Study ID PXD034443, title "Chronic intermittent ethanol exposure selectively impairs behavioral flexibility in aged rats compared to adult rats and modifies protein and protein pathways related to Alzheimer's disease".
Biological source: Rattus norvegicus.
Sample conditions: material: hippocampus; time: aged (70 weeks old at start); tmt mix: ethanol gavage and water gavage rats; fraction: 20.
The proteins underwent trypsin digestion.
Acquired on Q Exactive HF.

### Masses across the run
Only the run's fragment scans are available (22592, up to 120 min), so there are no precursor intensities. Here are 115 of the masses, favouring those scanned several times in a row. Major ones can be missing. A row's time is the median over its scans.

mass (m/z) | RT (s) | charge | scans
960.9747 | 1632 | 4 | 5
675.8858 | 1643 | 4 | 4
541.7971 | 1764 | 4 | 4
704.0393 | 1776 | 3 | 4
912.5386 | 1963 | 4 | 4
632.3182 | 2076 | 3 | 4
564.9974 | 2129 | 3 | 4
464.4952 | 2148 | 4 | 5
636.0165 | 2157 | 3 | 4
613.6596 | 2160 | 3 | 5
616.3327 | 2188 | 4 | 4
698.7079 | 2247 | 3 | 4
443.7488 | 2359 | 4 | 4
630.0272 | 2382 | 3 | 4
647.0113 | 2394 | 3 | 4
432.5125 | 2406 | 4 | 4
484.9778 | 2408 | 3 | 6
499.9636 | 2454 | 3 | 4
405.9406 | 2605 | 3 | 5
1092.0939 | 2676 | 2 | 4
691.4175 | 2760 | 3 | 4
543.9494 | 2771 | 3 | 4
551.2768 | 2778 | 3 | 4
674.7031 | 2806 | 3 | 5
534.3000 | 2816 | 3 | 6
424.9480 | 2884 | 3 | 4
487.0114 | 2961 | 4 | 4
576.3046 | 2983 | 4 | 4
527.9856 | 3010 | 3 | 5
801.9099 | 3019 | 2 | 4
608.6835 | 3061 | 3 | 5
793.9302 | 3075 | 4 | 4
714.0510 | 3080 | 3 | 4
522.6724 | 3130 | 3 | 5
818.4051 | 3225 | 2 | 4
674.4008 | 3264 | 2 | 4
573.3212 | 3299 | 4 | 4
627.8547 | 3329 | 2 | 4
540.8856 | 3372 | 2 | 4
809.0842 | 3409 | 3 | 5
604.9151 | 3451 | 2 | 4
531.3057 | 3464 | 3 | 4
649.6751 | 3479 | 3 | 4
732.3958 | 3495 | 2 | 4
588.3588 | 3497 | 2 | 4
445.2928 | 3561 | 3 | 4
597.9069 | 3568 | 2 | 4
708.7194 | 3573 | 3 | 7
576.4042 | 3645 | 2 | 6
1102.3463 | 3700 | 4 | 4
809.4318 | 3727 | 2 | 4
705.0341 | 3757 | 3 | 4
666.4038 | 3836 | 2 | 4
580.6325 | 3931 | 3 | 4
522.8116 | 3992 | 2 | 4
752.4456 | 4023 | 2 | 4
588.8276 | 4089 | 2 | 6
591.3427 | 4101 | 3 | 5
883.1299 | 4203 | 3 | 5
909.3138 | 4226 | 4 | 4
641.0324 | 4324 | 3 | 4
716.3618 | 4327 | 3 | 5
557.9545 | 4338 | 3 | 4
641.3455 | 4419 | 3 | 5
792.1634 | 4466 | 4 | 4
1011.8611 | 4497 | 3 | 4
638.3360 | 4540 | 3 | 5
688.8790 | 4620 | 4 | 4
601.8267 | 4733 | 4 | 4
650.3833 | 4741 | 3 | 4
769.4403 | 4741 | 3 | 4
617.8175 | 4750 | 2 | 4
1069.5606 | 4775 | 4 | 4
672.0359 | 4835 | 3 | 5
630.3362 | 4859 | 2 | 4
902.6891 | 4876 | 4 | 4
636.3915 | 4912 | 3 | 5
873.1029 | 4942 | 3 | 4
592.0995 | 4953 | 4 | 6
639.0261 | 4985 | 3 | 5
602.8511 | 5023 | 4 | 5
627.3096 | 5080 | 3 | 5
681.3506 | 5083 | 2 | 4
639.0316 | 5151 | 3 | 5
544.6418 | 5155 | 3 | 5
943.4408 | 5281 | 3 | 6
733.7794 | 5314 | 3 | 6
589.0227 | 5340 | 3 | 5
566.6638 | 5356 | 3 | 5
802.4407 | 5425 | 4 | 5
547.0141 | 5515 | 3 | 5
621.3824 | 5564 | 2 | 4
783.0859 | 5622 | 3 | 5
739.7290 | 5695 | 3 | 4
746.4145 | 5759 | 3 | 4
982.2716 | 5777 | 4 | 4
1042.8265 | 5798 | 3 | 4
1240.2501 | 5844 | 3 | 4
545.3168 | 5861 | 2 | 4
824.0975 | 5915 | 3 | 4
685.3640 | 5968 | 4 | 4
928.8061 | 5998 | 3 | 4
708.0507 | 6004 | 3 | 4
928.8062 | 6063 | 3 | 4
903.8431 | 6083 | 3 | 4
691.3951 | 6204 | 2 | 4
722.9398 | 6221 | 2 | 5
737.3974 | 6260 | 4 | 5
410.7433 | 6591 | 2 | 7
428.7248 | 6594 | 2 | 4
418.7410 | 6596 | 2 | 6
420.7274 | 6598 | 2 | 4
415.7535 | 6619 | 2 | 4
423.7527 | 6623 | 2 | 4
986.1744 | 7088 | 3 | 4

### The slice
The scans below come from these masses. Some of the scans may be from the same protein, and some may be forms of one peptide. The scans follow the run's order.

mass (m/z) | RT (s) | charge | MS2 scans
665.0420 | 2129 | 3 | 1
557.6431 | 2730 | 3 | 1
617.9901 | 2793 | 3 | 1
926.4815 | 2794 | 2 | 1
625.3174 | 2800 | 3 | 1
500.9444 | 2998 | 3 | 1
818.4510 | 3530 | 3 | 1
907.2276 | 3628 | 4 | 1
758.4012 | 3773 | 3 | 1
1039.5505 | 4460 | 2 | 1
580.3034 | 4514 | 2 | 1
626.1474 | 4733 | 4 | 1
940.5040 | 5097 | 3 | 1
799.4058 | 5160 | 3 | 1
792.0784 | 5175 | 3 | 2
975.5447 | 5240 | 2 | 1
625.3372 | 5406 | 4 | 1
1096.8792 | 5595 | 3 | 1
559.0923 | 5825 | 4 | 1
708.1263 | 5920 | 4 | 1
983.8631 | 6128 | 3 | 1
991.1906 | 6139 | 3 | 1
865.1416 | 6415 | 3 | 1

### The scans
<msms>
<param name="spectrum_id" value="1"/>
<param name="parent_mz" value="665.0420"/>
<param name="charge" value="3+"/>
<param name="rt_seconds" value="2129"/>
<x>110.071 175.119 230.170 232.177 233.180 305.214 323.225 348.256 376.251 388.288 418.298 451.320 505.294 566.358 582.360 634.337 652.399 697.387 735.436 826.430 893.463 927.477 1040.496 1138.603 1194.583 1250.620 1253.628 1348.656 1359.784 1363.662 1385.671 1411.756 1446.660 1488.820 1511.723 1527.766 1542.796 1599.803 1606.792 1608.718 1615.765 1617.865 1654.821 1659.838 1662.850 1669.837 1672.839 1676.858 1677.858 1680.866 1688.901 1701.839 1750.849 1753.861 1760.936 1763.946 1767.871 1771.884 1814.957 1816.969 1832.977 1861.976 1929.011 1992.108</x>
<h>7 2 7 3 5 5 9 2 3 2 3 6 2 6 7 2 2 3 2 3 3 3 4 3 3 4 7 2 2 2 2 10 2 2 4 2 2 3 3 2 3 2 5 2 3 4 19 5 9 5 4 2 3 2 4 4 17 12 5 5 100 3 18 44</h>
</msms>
Top hit: [TMTpro]-AEEK[TMTpro]TEDMK[TMTpro] (confidence 90%)
Peaks accounted for:
m/z 451.320: y1
m/z 582.360: y2
m/z 697.387: y3
m/z 826.430: y4
m/z 927.477: y5
m/z 1359.784: y6
m/z 1488.820: y7
m/z 1617.865: y8
m/z 376.251: b1
m/z 505.294: b2
m/z 634.337: b3
m/z 1411.756: b7
m/z 1542.796: b8
m/z 348.256: a1
m/z 305.214: cleaved tag

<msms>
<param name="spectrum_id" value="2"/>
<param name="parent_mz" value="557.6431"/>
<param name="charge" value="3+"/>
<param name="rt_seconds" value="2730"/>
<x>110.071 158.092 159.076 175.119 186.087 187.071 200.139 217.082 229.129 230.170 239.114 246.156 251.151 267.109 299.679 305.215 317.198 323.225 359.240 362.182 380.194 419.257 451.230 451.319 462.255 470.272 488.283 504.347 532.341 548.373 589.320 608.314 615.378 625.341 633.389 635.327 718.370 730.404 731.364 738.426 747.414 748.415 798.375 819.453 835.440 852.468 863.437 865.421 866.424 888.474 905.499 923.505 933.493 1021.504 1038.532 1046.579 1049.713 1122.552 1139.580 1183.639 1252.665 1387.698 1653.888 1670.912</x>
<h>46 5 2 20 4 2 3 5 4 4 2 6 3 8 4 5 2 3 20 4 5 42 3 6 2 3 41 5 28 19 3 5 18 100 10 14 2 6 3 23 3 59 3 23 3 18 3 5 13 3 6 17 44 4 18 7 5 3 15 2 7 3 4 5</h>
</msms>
Top hit: [TMTpro]-NLTDANIHELAR (confidence 99%)
Peaks accounted for:
m/z 175.119: y1
m/z 246.156: y2
m/z 359.240: y3
m/z 488.283: y4
m/z 625.341: y5
m/z 738.426: y6
m/z 852.468: y7
m/z 923.505: y8
m/z 462.255: y8++
m/z 1038.532: y9
m/z 1139.580: y10
m/z 1252.665: y11
m/z 419.257: b1
m/z 532.341: b2
m/z 633.389: b3
m/z 748.415: b4
m/z 819.453: b5
m/z 933.493: b6
m/z 1046.579: b7
m/z 1183.639: b8
m/z 158.092: y1-NH3
m/z 229.129: y2-NH3
m/z 470.272: y4-H2O
m/z 608.314: y5-NH3
m/z 835.440: y7-NH3
m/z 905.499: y8-H2O
m/z 1021.504: y9-NH3
m/z 1122.552: y10-NH3
m/z 615.378: b3-H2O
m/z 730.404: b4-H2O
m/z 504.347: a2
m/z 1670.912: p
m/z 159.076: int(DA-CO)
m/z 186.087: int(AN)
m/z 187.071: int(DA)
m/z 217.082: int(TD)
m/z 239.114: int(HE-CO)
m/z 251.151: int(IH)
m/z 267.109: int(HE)
m/z 362.182: int(IHE-H2O)
m/z 380.194: int(IHE)
m/z 451.230: int(HELA)
m/z 110.071: Imm-H
m/z 305.215: cleaved tag

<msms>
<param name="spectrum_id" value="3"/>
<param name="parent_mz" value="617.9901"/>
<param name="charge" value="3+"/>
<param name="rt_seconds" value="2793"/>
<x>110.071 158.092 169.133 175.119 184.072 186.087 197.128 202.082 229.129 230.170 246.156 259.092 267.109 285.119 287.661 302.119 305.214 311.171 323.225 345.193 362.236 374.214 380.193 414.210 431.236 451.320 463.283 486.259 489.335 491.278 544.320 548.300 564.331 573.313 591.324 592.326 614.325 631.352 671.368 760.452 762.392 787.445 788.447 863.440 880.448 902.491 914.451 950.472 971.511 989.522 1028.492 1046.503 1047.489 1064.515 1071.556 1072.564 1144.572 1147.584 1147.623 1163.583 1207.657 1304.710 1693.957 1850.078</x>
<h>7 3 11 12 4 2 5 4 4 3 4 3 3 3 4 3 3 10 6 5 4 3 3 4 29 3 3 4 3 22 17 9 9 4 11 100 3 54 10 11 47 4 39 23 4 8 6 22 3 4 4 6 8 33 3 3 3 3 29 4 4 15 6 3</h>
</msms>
Top hit: [TMTpro]-GETPVNSTMSIGQAR (confidence 99%)
Peaks accounted for:
m/z 175.119: y1
m/z 246.156: y2
m/z 374.214: y3
m/z 431.236: y4
m/z 544.320: y5
m/z 631.352: y6
m/z 762.392: y7
m/z 863.440: y8
m/z 950.472: y9
m/z 1064.515: y10
m/z 1163.583: y11
m/z 362.236: b1
m/z 491.278: b2
m/z 592.326: b3
m/z 788.447: b5
m/z 902.491: b6
m/z 989.522: b7
m/z 158.092: y1-NH3
m/z 229.129: y2-NH3
m/z 414.210: y4-NH3
m/z 614.325: y6-NH3
m/z 1046.503: y10-H2O
m/z 1047.489: y10-NH3
m/z 671.368: b4-H2O
m/z 971.511: b7-H2O
m/z 1072.564: b8-H2O
m/z 463.283: a2
m/z 564.331: a3
m/z 760.452: a5
m/z 169.133: int(PV-CO)
m/z 184.072: int(NS-H2O)
m/z 186.087: int(GQ)
m/z 197.128: int(PV)
m/z 202.082: int(NS)
m/z 311.171: int(PVN)
m/z 305.214: cleaved tag

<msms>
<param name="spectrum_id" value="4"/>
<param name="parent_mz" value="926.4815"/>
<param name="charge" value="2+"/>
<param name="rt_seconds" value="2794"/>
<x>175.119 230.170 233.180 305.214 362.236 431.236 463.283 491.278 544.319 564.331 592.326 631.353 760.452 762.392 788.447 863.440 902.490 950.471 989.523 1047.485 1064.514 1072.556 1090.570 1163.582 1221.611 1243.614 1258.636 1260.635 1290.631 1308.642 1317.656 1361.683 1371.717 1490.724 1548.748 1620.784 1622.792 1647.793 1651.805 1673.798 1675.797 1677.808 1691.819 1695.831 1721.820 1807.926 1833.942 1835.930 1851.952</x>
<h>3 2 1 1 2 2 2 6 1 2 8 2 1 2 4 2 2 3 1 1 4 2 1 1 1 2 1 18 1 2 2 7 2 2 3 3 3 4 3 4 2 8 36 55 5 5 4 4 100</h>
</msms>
Same neutral mass as scan 3, in a different charge state and at about the same time. Shared peaks include that scan's y4, y5, y6, y7, y8, y9, y10 and y11.
Top hit: [TMTpro]-GETPVNSTMSIGQAR (confidence 99%)
Peaks accounted for:
m/z 175.119: y1
m/z 431.236: y4
m/z 544.319: y5
m/z 631.353: y6
m/z 762.392: y7
m/z 863.440: y8
m/z 950.471: y9
m/z 1064.514: y10
m/z 1163.582: y11
m/z 1260.635: y12
m/z 1361.683: y13
m/z 1490.724: y14
m/z 362.236: b1
m/z 491.278: b2
m/z 592.326: b3
m/z 788.447: b5
m/z 902.490: b6
m/z 989.523: b7
m/z 1090.570: b8
m/z 1221.611: b9
m/z 1308.642: b10
m/z 1047.485: y10-NH3
m/z 1243.614: y12-NH3
m/z 1072.556: b8-H2O
m/z 1290.631: b10-H2O
m/z 463.283: a2
m/z 564.331: a3
m/z 760.452: a5
m/z 1851.952: p
m/z 305.214: cleaved tag

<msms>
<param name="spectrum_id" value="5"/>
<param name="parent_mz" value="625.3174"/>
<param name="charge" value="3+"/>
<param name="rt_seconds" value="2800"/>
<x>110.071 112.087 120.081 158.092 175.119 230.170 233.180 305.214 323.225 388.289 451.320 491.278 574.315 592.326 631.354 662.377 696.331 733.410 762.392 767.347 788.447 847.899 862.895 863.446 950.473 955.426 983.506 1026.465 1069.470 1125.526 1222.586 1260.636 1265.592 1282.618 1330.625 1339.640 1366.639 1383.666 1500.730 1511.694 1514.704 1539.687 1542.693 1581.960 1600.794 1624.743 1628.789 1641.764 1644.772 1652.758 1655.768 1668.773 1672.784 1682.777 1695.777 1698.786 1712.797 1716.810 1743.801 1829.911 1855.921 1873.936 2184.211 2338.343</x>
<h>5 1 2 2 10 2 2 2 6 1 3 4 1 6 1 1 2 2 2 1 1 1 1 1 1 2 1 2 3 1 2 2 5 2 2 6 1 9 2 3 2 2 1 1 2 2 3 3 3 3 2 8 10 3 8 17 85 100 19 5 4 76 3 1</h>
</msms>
Top hit: no peptide assigned

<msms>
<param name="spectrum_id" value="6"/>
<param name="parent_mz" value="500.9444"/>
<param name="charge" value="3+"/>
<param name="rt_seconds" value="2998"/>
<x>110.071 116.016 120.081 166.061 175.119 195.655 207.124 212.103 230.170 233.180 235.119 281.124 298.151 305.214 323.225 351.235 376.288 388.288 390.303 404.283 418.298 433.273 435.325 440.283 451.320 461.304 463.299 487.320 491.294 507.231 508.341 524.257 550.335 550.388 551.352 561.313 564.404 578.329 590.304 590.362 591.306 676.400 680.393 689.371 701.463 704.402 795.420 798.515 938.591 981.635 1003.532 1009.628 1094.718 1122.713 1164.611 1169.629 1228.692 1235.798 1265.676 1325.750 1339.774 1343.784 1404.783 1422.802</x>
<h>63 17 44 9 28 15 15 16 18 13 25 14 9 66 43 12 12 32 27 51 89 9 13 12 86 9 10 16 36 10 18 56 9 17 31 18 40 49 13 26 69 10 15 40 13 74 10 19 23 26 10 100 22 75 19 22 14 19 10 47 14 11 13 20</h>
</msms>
Top hit: [TMTpro]-VFEDES[Dehydrated]GK[TMTpro] (confidence 40%); or [TMTpro]-VFEDE[Dehydrated]SGK[TMTpro] (confidence 30%)
Fragments explained for the first candidate:
m/z 451.320: y1
m/z 508.341: y2
m/z 404.283: b1
m/z 551.352: b2
m/z 680.393: b3
m/z 795.420: b4
m/z 376.288: a1
m/z 120.081: Imm-F
m/z 305.214: cleaved tag

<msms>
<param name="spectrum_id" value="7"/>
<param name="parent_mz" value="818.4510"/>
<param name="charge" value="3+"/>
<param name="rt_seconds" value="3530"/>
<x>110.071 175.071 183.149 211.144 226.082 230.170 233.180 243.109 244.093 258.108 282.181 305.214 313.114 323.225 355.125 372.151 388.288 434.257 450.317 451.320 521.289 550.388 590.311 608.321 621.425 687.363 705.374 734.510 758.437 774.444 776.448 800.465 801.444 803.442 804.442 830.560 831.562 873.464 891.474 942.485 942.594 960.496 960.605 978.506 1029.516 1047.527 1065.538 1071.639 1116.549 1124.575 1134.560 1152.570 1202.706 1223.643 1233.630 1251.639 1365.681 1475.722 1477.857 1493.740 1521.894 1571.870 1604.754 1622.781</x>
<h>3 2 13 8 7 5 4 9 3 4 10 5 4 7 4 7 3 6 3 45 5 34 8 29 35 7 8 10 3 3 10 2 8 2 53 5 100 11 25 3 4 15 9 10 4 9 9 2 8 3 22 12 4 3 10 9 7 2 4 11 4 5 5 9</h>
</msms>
Top hit: [TMTpro]-ESSPVSSSSVNQEPLAVK[TMTpro] (confidence 99%)
Peaks accounted for:
m/z 451.320: y1
m/z 550.388: y2
m/z 621.425: y3
m/z 734.510: y4
m/z 831.562: y5
m/z 960.605: y6
m/z 1202.706: y8
m/z 434.257: b1
m/z 521.289: b2
m/z 608.321: b3
m/z 705.374: b4
m/z 804.442: b5
m/z 891.474: b6
m/z 978.506: b7
m/z 1065.538: b8
m/z 1152.570: b9
m/z 1251.639: b10
m/z 1365.681: b11
m/z 1493.740: b12
m/z 1622.781: b13
m/z 942.594: y6-H2O
m/z 1071.639: y7-NH3
m/z 590.311: b3-H2O
m/z 687.363: b4-H2O
m/z 873.464: b6-H2O
m/z 960.496: b7-H2O
m/z 1047.527: b8-H2O
m/z 1134.560: b9-H2O
m/z 1233.630: b10-H2O
m/z 1475.722: b12-H2O
m/z 776.448: a5
m/z 1124.575: a9
m/z 1223.643: a10
m/z 175.071: int(SS)
m/z 183.149: int(PL-CO)
m/z 211.144: int(PL)
m/z 243.109: int(NQ)
m/z 258.108: int(QE)
m/z 282.181: int(PLA)
m/z 372.151: int(NQE)
m/z 305.214: cleaved tag

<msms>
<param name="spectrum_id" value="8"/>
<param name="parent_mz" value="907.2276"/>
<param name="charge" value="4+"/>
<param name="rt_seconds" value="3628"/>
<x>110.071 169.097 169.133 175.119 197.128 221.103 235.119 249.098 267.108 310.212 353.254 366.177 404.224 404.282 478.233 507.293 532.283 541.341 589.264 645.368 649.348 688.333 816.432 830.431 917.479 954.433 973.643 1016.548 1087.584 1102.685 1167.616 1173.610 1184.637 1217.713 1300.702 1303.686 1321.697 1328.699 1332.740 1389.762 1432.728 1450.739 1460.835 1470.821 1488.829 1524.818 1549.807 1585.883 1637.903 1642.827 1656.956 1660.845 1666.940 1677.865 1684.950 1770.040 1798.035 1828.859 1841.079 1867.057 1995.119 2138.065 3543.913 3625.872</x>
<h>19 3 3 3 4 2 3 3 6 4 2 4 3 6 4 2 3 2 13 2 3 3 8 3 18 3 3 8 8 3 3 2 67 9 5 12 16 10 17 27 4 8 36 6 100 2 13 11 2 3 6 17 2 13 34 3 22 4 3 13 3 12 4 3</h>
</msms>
Top hit: [TMTpro]-VHK[TMTpro]EDDGVPVIC[Trioxidation]QVEHPAVTGNLQTQR (confidence 90%)
Peaks accounted for:
m/z 175.119: y1
m/z 404.224: y3
m/z 532.283: y4
m/z 645.368: y5
m/z 816.432: y7
m/z 917.479: y8
m/z 1016.548: y9
m/z 1087.584: y10
m/z 1184.637: y11
m/z 1321.697: y12
m/z 1450.739: y13
m/z 1549.807: y14
m/z 1677.865: y15
m/z 1828.859: y16
m/z 2138.065: y19
m/z 404.282: b1
m/z 541.341: b2
m/z 973.643: b3
m/z 1102.685: b4
m/z 1217.713: b5
m/z 1332.740: b6
m/z 1389.762: b7
m/z 1488.829: b8
m/z 1585.883: b9
m/z 1684.950: b10
m/z 1798.035: b11
m/z 1167.616: y11-NH3
m/z 1303.686: y12-H2O
m/z 1432.728: y13-H2O
m/z 1660.845: y15-NH3
m/z 830.431: y15-H2O++
m/z 1470.821: b8-H2O
m/z 1666.940: b10-H2O
m/z 1460.835: a8
m/z 1656.956: a10
m/z 1770.040: a11
m/z 3625.872: p
m/z 169.097: int(PA)
m/z 169.133: int(VP-CO)
m/z 197.128: int(VP)
m/z 235.119: int(HP)
m/z 249.098: int(EH-H2O)
m/z 267.108: int(EH)
m/z 310.212: int(PVI)
m/z 366.177: int(VEH)
m/z 589.264: int(PVIC[Trioxidation]Q)
m/z 688.333: int(PVIC[Trioxidation]QV)
m/z 110.071: Imm-H

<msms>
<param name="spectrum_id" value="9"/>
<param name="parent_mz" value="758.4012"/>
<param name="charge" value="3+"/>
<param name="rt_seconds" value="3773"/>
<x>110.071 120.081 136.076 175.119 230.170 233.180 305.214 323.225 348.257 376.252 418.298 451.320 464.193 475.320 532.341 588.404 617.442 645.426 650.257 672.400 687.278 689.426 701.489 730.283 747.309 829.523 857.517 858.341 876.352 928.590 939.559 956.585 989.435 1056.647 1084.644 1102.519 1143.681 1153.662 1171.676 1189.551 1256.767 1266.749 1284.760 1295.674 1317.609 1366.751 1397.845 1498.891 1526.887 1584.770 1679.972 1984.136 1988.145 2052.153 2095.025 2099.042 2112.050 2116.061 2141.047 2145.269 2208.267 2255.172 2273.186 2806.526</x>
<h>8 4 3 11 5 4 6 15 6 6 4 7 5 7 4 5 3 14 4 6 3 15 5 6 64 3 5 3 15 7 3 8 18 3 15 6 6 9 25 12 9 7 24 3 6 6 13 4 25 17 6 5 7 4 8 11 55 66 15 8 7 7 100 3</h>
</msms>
Top hit: [TMTpro]-LRDPAVQSLLEPGEC[Carbamidomethyl]ER (confidence 99%)
Peaks accounted for:
m/z 175.119: y1
m/z 464.193: y3
m/z 650.257: y5
m/z 747.309: y6
m/z 876.352: y7
m/z 989.435: y8
m/z 1102.519: y9
m/z 1189.551: y10
m/z 1317.609: y11
m/z 1584.770: y14
m/z 418.298: b1
m/z 689.426: b3
m/z 857.517: b5
m/z 956.585: b6
m/z 1084.644: b7
m/z 1171.676: b8
m/z 1284.760: b9
m/z 1397.845: b10
m/z 1526.887: b11
m/z 730.283: y6-NH3
m/z 858.341: y7-H2O
m/z 672.400: b3-NH3
m/z 939.559: b6-NH3
m/z 1153.662: b8-H2O
m/z 1266.749: b9-H2O
m/z 829.523: a5
m/z 928.590: a6
m/z 1056.647: a7
m/z 1143.681: a8
m/z 1256.767: a9
m/z 1498.891: a11
m/z 2273.186: p
m/z 305.214: cleaved tag

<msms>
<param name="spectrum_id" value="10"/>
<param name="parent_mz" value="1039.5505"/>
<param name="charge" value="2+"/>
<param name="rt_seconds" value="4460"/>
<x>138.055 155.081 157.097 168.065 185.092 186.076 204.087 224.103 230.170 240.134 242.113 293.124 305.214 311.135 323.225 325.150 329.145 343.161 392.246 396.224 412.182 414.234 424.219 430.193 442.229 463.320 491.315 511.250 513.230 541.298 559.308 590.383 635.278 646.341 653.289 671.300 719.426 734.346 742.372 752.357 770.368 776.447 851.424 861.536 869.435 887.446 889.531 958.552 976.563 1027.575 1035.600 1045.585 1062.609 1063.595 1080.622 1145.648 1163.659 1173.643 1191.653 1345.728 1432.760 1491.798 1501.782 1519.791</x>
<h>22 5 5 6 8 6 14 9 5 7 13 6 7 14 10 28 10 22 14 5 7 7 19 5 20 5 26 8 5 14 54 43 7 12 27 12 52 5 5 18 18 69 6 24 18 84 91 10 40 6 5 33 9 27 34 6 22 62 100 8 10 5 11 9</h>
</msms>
Top hit: [TMTpro]-SVVEGISSQPGSSPSGTVV (confidence 99%)
Peaks accounted for:
m/z 559.308: y6
m/z 646.341: y7
m/z 887.446: y10
m/z 392.246: b1
m/z 491.315: b2
m/z 590.383: b3
m/z 719.426: b4
m/z 776.447: b5
m/z 889.531: b6
m/z 976.563: b7
m/z 1063.595: b8
m/z 1191.653: b9
m/z 1345.728: b11
m/z 1432.760: b12
m/z 1519.791: b13
m/z 541.298: y6-H2O
m/z 869.435: y10-H2O
m/z 958.552: b7-H2O
m/z 1045.585: b8-H2O
m/z 1173.643: b9-H2O
m/z 1501.782: b13-H2O
m/z 463.320: a2
m/z 861.536: a6
m/z 1035.600: a8
m/z 1163.659: a9
m/z 1491.798: a13
m/z 155.081: int(PG)
m/z 157.097: int(SP-CO)
m/z 185.092: int(SP)
m/z 224.103: int(PGS-H2O)
m/z 242.113: int(PGS)
m/z 329.145: int(PGSS)
m/z 343.161: int(PSGT)
m/z 442.229: int(PSGTV)
m/z 513.230: int(PGSSPS)
m/z 305.214: cleaved tag

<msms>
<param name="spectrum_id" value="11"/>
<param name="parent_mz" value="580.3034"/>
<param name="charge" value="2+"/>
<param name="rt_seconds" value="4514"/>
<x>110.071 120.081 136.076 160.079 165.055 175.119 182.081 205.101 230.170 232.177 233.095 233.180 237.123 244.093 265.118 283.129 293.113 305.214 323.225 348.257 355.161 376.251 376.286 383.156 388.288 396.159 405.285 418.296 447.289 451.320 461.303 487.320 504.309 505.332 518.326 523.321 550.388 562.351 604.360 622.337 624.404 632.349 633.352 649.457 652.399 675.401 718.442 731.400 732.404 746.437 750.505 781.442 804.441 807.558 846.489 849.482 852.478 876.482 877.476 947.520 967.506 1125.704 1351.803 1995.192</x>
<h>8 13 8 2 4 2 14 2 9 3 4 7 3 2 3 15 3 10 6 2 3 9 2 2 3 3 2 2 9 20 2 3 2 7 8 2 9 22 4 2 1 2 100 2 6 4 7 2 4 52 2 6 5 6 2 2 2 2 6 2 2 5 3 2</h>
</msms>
Top hit: [TMTpro]-AAADLMTY (confidence 99%)
Peaks accounted for:
m/z 182.081: y1
m/z 283.129: y2
m/z 376.251: b1
m/z 447.289: b2
m/z 518.326: b3
m/z 633.352: b4
m/z 746.437: b5
m/z 877.476: b6
m/z 265.118: y2-H2O
m/z 396.159: y3-H2O
m/z 348.257: a1
m/z 718.442: a5
m/z 849.482: a6
m/z 205.101: int(MT-CO)
m/z 233.095: int(MT)
m/z 136.076: Imm-Y
m/z 305.214: cleaved tag

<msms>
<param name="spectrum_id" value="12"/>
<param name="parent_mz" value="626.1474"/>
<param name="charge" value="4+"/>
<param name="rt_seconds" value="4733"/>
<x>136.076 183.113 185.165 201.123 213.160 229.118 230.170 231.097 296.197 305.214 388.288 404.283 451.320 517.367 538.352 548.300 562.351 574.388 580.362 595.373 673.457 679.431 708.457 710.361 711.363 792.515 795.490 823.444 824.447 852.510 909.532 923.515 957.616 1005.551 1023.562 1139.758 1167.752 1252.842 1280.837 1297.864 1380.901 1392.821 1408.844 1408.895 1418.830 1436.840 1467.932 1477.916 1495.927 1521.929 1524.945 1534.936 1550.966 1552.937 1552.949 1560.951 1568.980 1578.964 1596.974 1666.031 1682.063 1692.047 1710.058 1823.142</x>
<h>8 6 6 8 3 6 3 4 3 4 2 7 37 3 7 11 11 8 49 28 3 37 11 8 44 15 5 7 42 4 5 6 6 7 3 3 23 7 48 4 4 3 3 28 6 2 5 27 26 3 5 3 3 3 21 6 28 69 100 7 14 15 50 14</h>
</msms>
Top hit: [TMTpro]-VLGVQRPLLQSTIIVEK[TMTpro] (confidence 99%)
Peaks accounted for:
m/z 451.320: y1
m/z 580.362: y2
m/z 679.431: y3
m/z 792.515: y4
m/z 404.283: b1
m/z 517.367: b2
m/z 574.388: b3
m/z 673.457: b4
m/z 957.616: b6
m/z 1167.752: b8
m/z 1280.837: b9
m/z 1408.895: b10
m/z 1495.927: b11
m/z 1596.974: b12
m/z 1710.058: b13
m/z 1823.142: b14
m/z 562.351: y2-H2O
m/z 1477.916: b11-H2O
m/z 1578.964: b12-H2O
m/z 1692.047: b13-H2O
m/z 1139.758: a8
m/z 1252.842: a9
m/z 1380.901: a10
m/z 1467.932: a11
m/z 1568.980: a12
m/z 1682.063: a13
m/z 185.165: int(IV-CO)
m/z 201.123: int(VE-CO)
m/z 213.160: int(IV)
m/z 229.118: int(VE)
m/z 305.214: cleaved tag

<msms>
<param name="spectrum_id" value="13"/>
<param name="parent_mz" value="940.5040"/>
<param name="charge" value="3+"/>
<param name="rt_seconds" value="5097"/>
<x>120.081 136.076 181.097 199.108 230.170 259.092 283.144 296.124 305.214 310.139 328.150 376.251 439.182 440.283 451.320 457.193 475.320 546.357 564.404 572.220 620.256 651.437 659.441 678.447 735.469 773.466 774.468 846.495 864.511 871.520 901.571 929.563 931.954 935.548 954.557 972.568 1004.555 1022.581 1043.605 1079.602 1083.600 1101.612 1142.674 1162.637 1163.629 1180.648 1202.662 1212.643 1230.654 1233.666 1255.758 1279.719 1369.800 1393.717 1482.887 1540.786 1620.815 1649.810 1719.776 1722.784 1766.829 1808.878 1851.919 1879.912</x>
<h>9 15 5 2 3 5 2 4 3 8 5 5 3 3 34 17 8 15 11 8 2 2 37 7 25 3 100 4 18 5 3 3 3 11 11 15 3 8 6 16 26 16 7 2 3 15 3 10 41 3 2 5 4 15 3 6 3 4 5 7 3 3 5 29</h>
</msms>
Top hit: [TMTpro]-AVAIDPTEEYFVTGSAEGNIK[TMTpro] (confidence 99%)
Peaks accounted for:
m/z 451.320: y1
m/z 564.404: y2
m/z 678.447: y3
m/z 735.469: y4
m/z 864.511: y5
m/z 935.548: y6
m/z 1022.581: y7
m/z 1079.602: y8
m/z 1180.648: y9
m/z 1279.719: y10
m/z 376.251: b1
m/z 475.320: b2
m/z 546.357: b3
m/z 659.441: b4
m/z 774.468: b5
m/z 871.520: b6
m/z 972.568: b7
m/z 1101.612: b8
m/z 1230.654: b9
m/z 1393.717: b10
m/z 1540.786: b11
m/z 846.495: y5-H2O
m/z 1162.637: y9-H2O
m/z 1163.629: y9-NH3
m/z 954.557: b7-H2O
m/z 1083.600: b8-H2O
m/z 1212.643: b9-H2O
m/z 1202.662: a9
m/z 181.097: int(PT-H2O)
m/z 199.108: int(PT)
m/z 259.092: int(EE)
m/z 310.139: int(PTE-H2O)
m/z 328.150: int(PTE)
m/z 457.193: int(PTEE)
m/z 620.256: int(PTEEY)
m/z 120.081: Imm-F
m/z 136.076: Imm-Y
m/z 305.214: cleaved tag

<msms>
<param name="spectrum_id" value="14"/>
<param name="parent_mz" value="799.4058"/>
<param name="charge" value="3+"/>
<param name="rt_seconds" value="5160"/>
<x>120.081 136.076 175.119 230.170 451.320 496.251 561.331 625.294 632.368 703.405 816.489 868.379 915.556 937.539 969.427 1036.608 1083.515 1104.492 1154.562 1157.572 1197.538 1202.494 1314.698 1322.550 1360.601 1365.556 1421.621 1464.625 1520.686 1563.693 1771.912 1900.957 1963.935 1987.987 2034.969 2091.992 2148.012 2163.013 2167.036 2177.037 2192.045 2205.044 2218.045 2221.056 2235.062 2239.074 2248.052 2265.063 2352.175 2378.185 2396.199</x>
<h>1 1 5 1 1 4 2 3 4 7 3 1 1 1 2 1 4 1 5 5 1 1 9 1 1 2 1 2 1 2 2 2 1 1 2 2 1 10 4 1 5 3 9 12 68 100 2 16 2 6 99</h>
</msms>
Top hit: unassigned

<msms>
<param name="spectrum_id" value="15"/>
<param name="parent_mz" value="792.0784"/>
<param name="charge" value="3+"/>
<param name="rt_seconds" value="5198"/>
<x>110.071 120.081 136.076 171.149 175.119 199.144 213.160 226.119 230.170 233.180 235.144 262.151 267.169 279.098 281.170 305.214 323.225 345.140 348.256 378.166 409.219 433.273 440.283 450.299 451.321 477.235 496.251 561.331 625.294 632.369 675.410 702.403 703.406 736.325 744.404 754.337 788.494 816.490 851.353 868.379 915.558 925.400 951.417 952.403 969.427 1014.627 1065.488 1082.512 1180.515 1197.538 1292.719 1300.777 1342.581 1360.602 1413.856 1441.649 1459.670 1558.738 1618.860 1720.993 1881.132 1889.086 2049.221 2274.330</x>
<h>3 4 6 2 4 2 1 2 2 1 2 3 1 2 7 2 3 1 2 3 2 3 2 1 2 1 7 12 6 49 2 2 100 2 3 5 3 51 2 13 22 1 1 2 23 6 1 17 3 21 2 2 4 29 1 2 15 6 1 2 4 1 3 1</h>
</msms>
Top hit: [TMTpro]-GAQAAIVVYDITNEESFSR (confidence 99%)
Peaks accounted for:
m/z 175.119: y1
m/z 262.151: y2
m/z 409.219: y3
m/z 496.251: y4
m/z 625.294: y5
m/z 754.337: y6
m/z 868.379: y7
m/z 969.427: y8
m/z 1082.512: y9
m/z 1197.538: y10
m/z 1360.602: y11
m/z 1459.670: y12
m/z 1558.738: y13
m/z 433.273: b2
m/z 561.331: b3
m/z 632.369: b4
m/z 703.406: b5
m/z 816.490: b6
m/z 915.558: b7
m/z 1014.627: b8
m/z 1292.719: b10
m/z 736.325: y6-H2O
m/z 851.353: y7-NH3
m/z 951.417: y8-H2O
m/z 952.403: y8-NH3
m/z 1065.488: y9-NH3
m/z 1180.515: y10-NH3
m/z 1342.581: y11-H2O
m/z 1441.649: y12-H2O
m/z 675.410: a5
m/z 788.494: a6
m/z 171.149: int(VV-CO)
m/z 199.144: int(VV)
m/z 213.160: int(IV)
m/z 279.098: int(YD)
m/z 345.140: int(TNE)
m/z 378.166: int(VYD)
m/z 477.235: int(VVYD)
m/z 120.081: Imm-F
m/z 136.076: Imm-Y
m/z 305.214: cleaved tag

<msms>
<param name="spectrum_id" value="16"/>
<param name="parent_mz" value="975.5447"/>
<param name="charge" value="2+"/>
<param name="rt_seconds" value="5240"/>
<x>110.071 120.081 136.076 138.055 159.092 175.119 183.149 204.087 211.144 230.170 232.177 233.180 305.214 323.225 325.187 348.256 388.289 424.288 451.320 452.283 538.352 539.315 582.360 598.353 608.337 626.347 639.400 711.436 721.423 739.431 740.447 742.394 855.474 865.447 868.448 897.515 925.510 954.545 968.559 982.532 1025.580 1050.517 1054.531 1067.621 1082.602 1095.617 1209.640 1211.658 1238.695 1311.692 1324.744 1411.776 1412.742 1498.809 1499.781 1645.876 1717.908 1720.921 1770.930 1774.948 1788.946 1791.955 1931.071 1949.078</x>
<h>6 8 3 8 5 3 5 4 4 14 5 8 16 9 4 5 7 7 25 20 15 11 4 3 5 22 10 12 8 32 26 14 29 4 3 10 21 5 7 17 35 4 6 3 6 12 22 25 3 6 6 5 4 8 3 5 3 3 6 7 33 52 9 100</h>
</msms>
Top hit: [TMTpro]-FSSLWGLDTTSK[TMTpro] (confidence 99%)
Peaks accounted for:
m/z 451.320: y1
m/z 538.352: y2
m/z 639.400: y3
m/z 740.447: y4
m/z 855.474: y5
m/z 968.559: y6
m/z 1025.580: y7
m/z 1211.658: y8
m/z 1324.744: y9
m/z 1411.776: y10
m/z 1498.809: y11
m/z 452.283: b1
m/z 539.315: b2
m/z 626.347: b3
m/z 739.431: b4
m/z 925.510: b5
m/z 982.532: b6
m/z 1095.617: b7
m/z 1311.692: b9
m/z 1412.742: b10
m/z 1499.781: b11
m/z 608.337: b3-H2O
m/z 721.423: b4-H2O
m/z 424.288: a1
m/z 598.353: a3
m/z 711.436: a4
m/z 897.515: a5
m/z 1067.621: a7
m/z 120.081: Imm-F
m/z 159.092: Imm-W
m/z 305.214: cleaved tag

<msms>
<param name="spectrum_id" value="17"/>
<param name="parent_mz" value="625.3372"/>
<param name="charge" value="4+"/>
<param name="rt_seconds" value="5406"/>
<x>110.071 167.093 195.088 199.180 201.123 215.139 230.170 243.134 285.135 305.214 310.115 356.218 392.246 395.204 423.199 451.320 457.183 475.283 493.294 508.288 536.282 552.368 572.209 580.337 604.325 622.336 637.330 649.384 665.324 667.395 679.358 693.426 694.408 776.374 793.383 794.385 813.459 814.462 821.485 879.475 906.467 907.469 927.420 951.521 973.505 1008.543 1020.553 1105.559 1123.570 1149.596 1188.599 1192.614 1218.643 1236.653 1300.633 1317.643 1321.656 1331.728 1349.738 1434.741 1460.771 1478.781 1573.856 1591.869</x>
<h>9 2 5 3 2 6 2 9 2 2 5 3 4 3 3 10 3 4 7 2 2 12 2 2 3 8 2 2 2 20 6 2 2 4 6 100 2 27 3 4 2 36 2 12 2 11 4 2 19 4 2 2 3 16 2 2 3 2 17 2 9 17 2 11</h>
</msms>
Top hit: [TMTpro]-STEGDILELIDGHFDTK[TMTpro] (confidence 99%)
Peaks accounted for:
m/z 451.320: y1
m/z 552.368: y2
m/z 667.395: y3
m/z 814.462: y4
m/z 951.521: y5
m/z 1008.543: y6
m/z 1123.570: y7
m/z 1236.653: y8
m/z 1349.738: y9
m/z 1478.781: y10
m/z 1591.869: y11
m/z 392.246: b1
m/z 493.294: b2
m/z 622.336: b3
m/z 679.358: b4
m/z 794.385: b5
m/z 907.469: b6
m/z 1020.553: b7
m/z 1149.596: b8
m/z 649.384: y3-H2O
m/z 1105.559: y7-H2O
m/z 1218.643: y8-H2O
m/z 1331.728: y9-H2O
m/z 1460.771: y10-H2O
m/z 1573.856: y11-H2O
m/z 475.283: b2-H2O
m/z 604.325: b3-H2O
m/z 776.374: b5-H2O
m/z 879.475: a6
m/z 167.093: int(GH-CO)
m/z 195.088: int(GH)
m/z 215.139: int(LE-CO)
m/z 243.134: int(LE)
m/z 285.135: int(HF)
m/z 310.115: int(DGH)
m/z 356.218: int(ILE)
m/z 423.199: int(IDGH)
m/z 457.183: int(DGHF)
m/z 110.071: Imm-H
m/z 305.214: cleaved tag

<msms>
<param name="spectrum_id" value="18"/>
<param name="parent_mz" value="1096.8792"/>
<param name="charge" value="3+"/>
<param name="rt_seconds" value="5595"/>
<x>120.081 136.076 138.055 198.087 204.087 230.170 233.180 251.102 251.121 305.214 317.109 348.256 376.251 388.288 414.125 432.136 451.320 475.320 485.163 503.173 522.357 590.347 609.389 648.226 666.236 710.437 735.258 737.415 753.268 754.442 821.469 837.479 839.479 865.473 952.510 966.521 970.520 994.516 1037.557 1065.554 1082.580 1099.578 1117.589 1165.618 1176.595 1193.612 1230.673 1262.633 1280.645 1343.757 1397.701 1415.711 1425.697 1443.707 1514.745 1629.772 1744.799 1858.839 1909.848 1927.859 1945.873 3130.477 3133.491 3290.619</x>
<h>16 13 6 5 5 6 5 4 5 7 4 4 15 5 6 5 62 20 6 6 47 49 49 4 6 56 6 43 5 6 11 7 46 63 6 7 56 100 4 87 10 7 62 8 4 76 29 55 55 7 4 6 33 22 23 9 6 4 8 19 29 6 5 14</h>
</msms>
Top hit: [TMTpro]-AVDFQEAQSYADDNSLLFMETSAK[TMTpro] (confidence 99%)
Peaks accounted for:
m/z 451.320: y1
m/z 522.357: y2
m/z 609.389: y3
m/z 710.437: y4
m/z 839.479: y5
m/z 970.520: y6
m/z 1117.589: y7
m/z 1230.673: y8
m/z 1343.757: y9
m/z 376.251: b1
m/z 475.320: b2
m/z 590.347: b3
m/z 737.415: b4
m/z 865.473: b5
m/z 994.516: b6
m/z 1065.554: b7
m/z 1193.612: b8
m/z 1280.645: b9
m/z 1443.707: b10
m/z 1514.745: b11
m/z 1629.772: b12
m/z 1744.799: b13
m/z 1858.839: b14
m/z 1945.873: b15
m/z 821.469: y5-H2O
m/z 952.510: y6-H2O
m/z 1099.578: y7-H2O
m/z 1176.595: b8-NH3
m/z 1262.633: b9-H2O
m/z 1425.697: b10-H2O
m/z 1927.859: b15-H2O
m/z 348.256: a1
m/z 837.479: a5
m/z 966.521: a6
m/z 1037.557: a7
m/z 1165.618: a8
m/z 1415.711: a10
m/z 251.102: int(SY)
m/z 317.109: int(DNS)
m/z 432.136: int(DDNS)
m/z 120.081: Imm-F
m/z 136.076: Imm-Y
m/z 305.214: cleaved tag

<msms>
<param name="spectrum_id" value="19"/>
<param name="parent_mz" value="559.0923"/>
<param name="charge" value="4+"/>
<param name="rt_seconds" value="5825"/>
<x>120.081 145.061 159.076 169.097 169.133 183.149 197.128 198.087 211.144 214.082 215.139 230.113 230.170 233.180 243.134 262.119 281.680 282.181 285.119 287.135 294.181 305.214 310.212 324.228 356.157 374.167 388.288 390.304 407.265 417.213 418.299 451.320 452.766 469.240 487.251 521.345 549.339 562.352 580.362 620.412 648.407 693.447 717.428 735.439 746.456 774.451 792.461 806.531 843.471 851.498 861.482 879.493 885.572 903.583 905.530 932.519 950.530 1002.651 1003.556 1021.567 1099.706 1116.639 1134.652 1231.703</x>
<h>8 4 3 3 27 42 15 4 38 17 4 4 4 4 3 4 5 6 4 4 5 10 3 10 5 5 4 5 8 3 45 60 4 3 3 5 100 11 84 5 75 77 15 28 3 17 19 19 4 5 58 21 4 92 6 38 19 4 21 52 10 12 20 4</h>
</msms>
Top hit: [TMTpro]-LMVSGSAALPVPLLEK[TMTpro] (confidence 99%)
Peaks accounted for:
m/z 451.320: y1
m/z 580.362: y2
m/z 693.447: y3
m/z 806.531: y4
m/z 903.583: y5
m/z 1002.651: y6
m/z 1099.706: y7
m/z 418.299: b1
m/z 549.339: b2
m/z 648.407: b3
m/z 735.439: b4
m/z 792.461: b5
m/z 879.493: b6
m/z 950.530: b7
m/z 1021.567: b8
m/z 1134.652: b9
m/z 1231.703: b10
m/z 562.352: y2-H2O
m/z 281.680: y2-H2O++
m/z 885.572: y5-H2O
m/z 717.428: b4-H2O
m/z 774.451: b5-H2O
m/z 861.482: b6-H2O
m/z 932.519: b7-H2O
m/z 1003.556: b8-H2O
m/z 1116.639: b9-H2O
m/z 390.304: a1
m/z 521.345: a2
m/z 620.412: a3
m/z 851.498: a6
m/z 145.061: int(SG)
m/z 159.076: int(SA)
m/z 169.133: int(PV-CO)
m/z 183.149: int(LP-CO)
m/z 197.128: int(PV)
m/z 211.144: int(LP)
m/z 215.139: int(LE-CO)
m/z 230.113: int(SAA)
m/z 243.134: int(LE)
m/z 282.181: int(ALP)
m/z 287.135: int(GSAA)
m/z 294.181: int(PVP)
m/z 310.212: int(LPV)
m/z 324.228: int(PLL)
m/z 407.265: int(LPVP)
m/z 305.214: cleaved tag

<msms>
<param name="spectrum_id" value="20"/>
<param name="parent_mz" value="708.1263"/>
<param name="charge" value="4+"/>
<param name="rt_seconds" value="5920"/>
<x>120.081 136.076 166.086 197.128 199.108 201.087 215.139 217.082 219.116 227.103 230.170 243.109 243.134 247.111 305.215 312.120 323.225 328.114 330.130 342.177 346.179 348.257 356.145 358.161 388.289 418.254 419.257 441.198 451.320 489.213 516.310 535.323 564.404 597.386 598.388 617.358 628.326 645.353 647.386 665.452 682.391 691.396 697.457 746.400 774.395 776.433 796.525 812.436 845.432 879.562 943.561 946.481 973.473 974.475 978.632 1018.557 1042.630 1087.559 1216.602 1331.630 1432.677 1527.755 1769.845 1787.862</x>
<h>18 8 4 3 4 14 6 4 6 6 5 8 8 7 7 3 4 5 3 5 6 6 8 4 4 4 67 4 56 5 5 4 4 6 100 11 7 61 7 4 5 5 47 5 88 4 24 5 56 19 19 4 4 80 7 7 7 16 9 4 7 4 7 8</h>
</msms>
Top hit: [TMTpro]-NPEEAELEDTLNQVM[Oxidation]VVFK[TMTpro] (confidence 99%)
Peaks accounted for:
m/z 451.320: y1
m/z 598.388: y2
m/z 697.457: y3
m/z 796.525: y4
m/z 943.561: y5
m/z 1042.630: y6
m/z 419.257: b1
m/z 516.310: b2
m/z 645.353: b3
m/z 774.395: b4
m/z 845.432: b5
m/z 974.475: b6
m/z 1087.559: b7
m/z 1216.602: b8
m/z 1331.630: b9
m/z 1432.677: b10
m/z 1787.862: b13
m/z 879.562: y5-CH4SO
m/z 978.632: y6-CH4SO
m/z 628.326: b3-NH3
m/z 1527.755: b11-H2O
m/z 1769.845: b13-H2O
m/z 617.358: a3
m/z 746.400: a4
m/z 946.481: a6
m/z 197.128: int(TL-H2O)
m/z 199.108: int(PE-CO)
m/z 201.087: int(EA)
m/z 215.139: int(TL)
m/z 217.082: int(DT)
m/z 219.116: int(VM[Oxidation]-CO)
m/z 227.103: int(PE)
m/z 243.109: int(NQ)
m/z 243.134: int(EL)
m/z 247.111: int(VM[Oxidation])
m/z 312.120: int(EEA-H2O)
m/z 330.130: int(EEA)
m/z 342.177: int(NQV)
m/z 346.179: int(VM[Oxidation]V)
m/z 356.145: int(PEE)
m/z 358.161: int(LED)
m/z 489.213: int(NQVM[Oxidation])
m/z 120.081: Imm-F
m/z 305.215: cleaved tag

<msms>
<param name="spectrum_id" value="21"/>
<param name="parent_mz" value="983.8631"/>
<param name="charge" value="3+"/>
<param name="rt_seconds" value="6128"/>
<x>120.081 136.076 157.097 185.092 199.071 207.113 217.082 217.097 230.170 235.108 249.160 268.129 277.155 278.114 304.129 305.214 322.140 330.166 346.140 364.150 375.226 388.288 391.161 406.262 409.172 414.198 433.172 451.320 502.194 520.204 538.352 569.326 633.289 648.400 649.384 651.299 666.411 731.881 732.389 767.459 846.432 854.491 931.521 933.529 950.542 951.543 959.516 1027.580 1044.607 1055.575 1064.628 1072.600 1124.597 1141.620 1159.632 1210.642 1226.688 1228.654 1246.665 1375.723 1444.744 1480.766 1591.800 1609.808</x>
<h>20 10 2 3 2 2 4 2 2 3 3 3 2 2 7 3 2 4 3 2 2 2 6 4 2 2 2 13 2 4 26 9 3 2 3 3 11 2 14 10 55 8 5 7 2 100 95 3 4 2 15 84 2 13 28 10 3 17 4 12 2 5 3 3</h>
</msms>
Top hit: [TMTpro]-TYYNLISSFSELYLPSTQSK[TMTpro] (confidence 99%)
Peaks accounted for:
m/z 451.320: y1
m/z 538.352: y2
m/z 666.411: y3
m/z 767.459: y4
m/z 854.491: y5
m/z 951.543: y6
m/z 1064.628: y7
m/z 406.262: b1
m/z 569.326: b2
m/z 732.389: b3
m/z 846.432: b4
m/z 959.516: b5
m/z 1072.600: b6
m/z 1159.632: b7
m/z 1246.665: b8
m/z 1480.766: b10
m/z 1609.808: b11
m/z 648.400: y3-H2O
m/z 649.384: y3-NH3
m/z 375.226: y4-H2O++
m/z 933.529: y6-H2O
m/z 1055.575: b6-NH3
m/z 1141.620: b7-H2O
m/z 1228.654: b8-H2O
m/z 1375.723: b9-H2O
m/z 1591.800: b11-H2O
m/z 931.521: a5
m/z 1044.607: a6
m/z 157.097: int(PS-CO)
m/z 185.092: int(PS)
m/z 199.071: int(SE-H2O)
m/z 207.113: int(SF-CO)
m/z 217.082: int(SE)
m/z 217.097: int(SF-H2O)
m/z 235.108: int(SF)
m/z 249.160: int(LY-CO)
m/z 277.155: int(LY)
m/z 278.114: int(YN)
m/z 304.129: int(SSF-H2O)
m/z 322.140: int(SSF)
m/z 330.166: int(SEL)
m/z 346.140: int(FSE-H2O)
m/z 364.150: int(FSE)
m/z 409.172: int(SSFS)
m/z 414.198: int(PSTQ)
m/z 120.081: Imm-F
m/z 136.076: Imm-Y
m/z 305.214: cleaved tag

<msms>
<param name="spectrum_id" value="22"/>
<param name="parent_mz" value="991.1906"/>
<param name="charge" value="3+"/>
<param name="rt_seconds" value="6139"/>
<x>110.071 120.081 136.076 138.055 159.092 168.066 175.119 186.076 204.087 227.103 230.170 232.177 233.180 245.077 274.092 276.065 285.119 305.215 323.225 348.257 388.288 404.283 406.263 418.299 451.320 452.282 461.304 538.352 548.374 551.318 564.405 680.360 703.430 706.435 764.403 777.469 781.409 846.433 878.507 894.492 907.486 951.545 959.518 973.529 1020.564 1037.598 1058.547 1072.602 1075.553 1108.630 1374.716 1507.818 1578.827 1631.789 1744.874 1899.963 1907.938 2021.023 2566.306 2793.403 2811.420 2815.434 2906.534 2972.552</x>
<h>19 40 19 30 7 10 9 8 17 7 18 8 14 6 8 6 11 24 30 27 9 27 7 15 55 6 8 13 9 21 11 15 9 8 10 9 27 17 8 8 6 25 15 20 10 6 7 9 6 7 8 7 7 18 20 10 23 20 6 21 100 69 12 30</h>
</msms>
Relative to scan 21, this peptide measures about 21.98 Da heavier. Shared peaks include scan 21's b1, b4, b5, b6, y1, y2 and y6. Moved by the same mass: that scan's b11 to 1631.789.
Top hit: [TMTpro]-TYYNLISSFSELYLPSTQSK[TMTpro] plus a sodium ion in place of a proton (+21.982 Da), site not determined (confidence 90%)
Peaks accounted for:
m/z 451.320: y1
m/z 538.352: y2
m/z 951.545: y6
m/z 1578.827: y11
m/z 1899.963: y14
m/z 2566.306: y19
m/z 406.263: b1
m/z 846.433: b4
m/z 959.518: b5
m/z 1072.602: b6
m/z 1631.789: b11
m/z 1744.874: b12
m/z 1907.938: b13
m/z 2021.023: b14
m/z 781.409: y11-NH3++
m/z 551.318: b2-H2O
m/z 120.081: Imm-F
m/z 136.076: Imm-Y
m/z 305.215: cleaved tag

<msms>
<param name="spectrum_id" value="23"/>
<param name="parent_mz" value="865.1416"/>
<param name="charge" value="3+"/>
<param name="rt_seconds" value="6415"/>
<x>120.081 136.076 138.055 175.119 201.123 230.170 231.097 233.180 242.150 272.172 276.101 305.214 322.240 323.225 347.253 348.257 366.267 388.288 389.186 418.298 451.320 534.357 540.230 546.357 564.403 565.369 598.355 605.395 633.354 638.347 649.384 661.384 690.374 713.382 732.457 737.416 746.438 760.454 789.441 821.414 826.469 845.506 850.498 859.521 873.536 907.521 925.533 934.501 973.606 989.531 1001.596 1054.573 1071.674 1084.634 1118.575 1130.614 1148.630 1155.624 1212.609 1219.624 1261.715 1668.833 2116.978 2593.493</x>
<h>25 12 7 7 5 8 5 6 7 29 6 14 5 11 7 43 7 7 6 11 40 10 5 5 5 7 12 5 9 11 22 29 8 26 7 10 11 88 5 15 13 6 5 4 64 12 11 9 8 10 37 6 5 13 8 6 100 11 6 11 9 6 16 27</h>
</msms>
Top hit: [TMTpro]-IQDVLQM[Oxidation]LLTEYLDM[Oxidation]K[TMTpro] (confidence 99%)
Peaks accounted for:
m/z 451.320: y1
m/z 598.355: y2
m/z 713.382: y3
m/z 826.469: y4
m/z 989.531: y5
m/z 1118.575: y6
m/z 1219.624: y7
m/z 418.298: b1
m/z 546.357: b2
m/z 661.384: b3
m/z 760.454: b4
m/z 873.536: b5
m/z 1001.596: b6
m/z 1148.630: b7
m/z 1261.715: b8
m/z 534.357: y2-CH4SO
m/z 649.384: y3-CH4SO
m/z 925.533: y5-CH4SO
m/z 1054.573: y6-CH4SO
m/z 1155.624: y7-CH4SO
m/z 1084.634: b7-CH4SO
m/z 1130.614: b7-H2O
m/z 732.457: a4
m/z 973.606: a6
m/z 231.097: int(TE)
m/z 242.150: int(LQ)
m/z 276.101: int(QM[Oxidation])
m/z 389.186: int(LQM[Oxidation])
m/z 136.076: Imm-Y
m/z 305.214: cleaved tag

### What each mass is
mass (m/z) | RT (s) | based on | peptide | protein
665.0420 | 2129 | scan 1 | [TMTpro]-AEEK[TMTpro]TEDMK[TMTpro] | Stxbp6
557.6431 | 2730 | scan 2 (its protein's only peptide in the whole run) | [TMTpro]-NLTDANIHELAR | Vps4a (rests on one peptide)
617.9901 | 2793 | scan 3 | [TMTpro]-GETPVNSTMSIGQAR | Gng3
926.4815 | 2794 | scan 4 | [TMTpro]-GETPVNSTMSIGQAR | Gng3
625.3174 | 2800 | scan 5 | unknown | -
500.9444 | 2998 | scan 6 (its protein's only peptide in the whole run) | [TMTpro]-VFEDES[Dehydrated]GK[TMTpro] (only a guess) | Dtd1, if the peptide is right (rests on one peptide)
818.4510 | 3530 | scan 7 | [TMTpro]-ESSPVSSSSVNQEPLAVK[TMTpro] | Dmxl1
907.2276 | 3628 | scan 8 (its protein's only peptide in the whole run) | [TMTpro]-VHK[TMTpro]EDDGVPVIC[Trioxidation]QVEHPAVTGNLQTQR | Cadm1 (rests on one peptide)
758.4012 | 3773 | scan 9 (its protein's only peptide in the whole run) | [TMTpro]-LRDPAVQSLLEPGEC[Carbamidomethyl]ER | Ankrd50 (rests on one peptide)
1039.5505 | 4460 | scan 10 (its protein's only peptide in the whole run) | [TMTpro]-SVVEGISSQPGSSPSGTVV | RCG53561, isoform CRA_a (A6J8J3) (rests on one peptide)
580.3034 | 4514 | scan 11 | [TMTpro]-AAADLMTY | Gng3
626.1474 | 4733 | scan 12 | [TMTpro]-VLGVQRPLLQSTIIVEK[TMTpro] | Exoc4
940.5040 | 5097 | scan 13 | [TMTpro]-AVAIDPTEEYFVTGSAEGNIK[TMTpro] | Dmxl1
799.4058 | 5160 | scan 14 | unknown | -
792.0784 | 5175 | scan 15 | [TMTpro]-GAQAAIVVYDITNEESFSR | Rab5a
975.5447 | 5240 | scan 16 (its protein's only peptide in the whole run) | [TMTpro]-FSSLWGLDTTSK[TMTpro] | Tiam1 (rests on one peptide)
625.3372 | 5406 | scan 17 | [TMTpro]-STEGDILELIDGHFDTK[TMTpro] | Enoph1
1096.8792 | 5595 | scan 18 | [TMTpro]-AVDFQEAQSYADDNSLLFMETSAK[TMTpro] | Rab5a
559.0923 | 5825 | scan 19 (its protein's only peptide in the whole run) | [TMTpro]-LMVSGSAALPVPLLEK[TMTpro] | Acsf3 (rests on one peptide)
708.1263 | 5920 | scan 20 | [TMTpro]-NPEEAELEDTLNQVM[Oxidation]VVFK[TMTpro] | Cul1
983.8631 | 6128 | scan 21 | [TMTpro]-TYYNLISSFSELYLPSTQSK[TMTpro] | Enoph1
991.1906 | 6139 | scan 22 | [TMTpro]-TYYNLISSFSELYLPSTQSK[TMTpro] plus a sodium ion in place of a proton (+21.982 Da), site not determined | Enoph1
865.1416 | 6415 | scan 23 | [TMTpro]-IQDVLQM[Oxidation]LLTEYLDM[Oxidation]K[TMTpro] | Exoc4

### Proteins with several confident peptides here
- Scans 3, 4 and 11: 2 peptides of Guanine nucleotide-binding protein subunit gamma (Gng3, A6HZV1). These scans cover residues 3-17 and 37-44 of its 75 residues.
- Scans 7 and 13: 2 peptides of DmX-like protein 1 (Dmxl1, A0A8I5ZU67). These scans cover residues 2432-2449 and 2970-2990 of its 3064 residues.
- Scans 12 and 23: 2 peptides of Exocyst complex component 4 (Exoc4, Q62824). These scans cover residues 390-405 and 570-586 of its 975 residues.
- Scans 15 and 18: 2 peptides of Ras-related protein Rab-5A (Rab5a, M0RC99). These scans cover residues 92-110 and 142-165 of its 215 residues.
- Scans 17, 21 and 22: 2 peptides of Enolase-phosphatase E1 (Enoph1, Q5PPH0). These scans cover residues 164-180 and 241-260 of its 261 residues.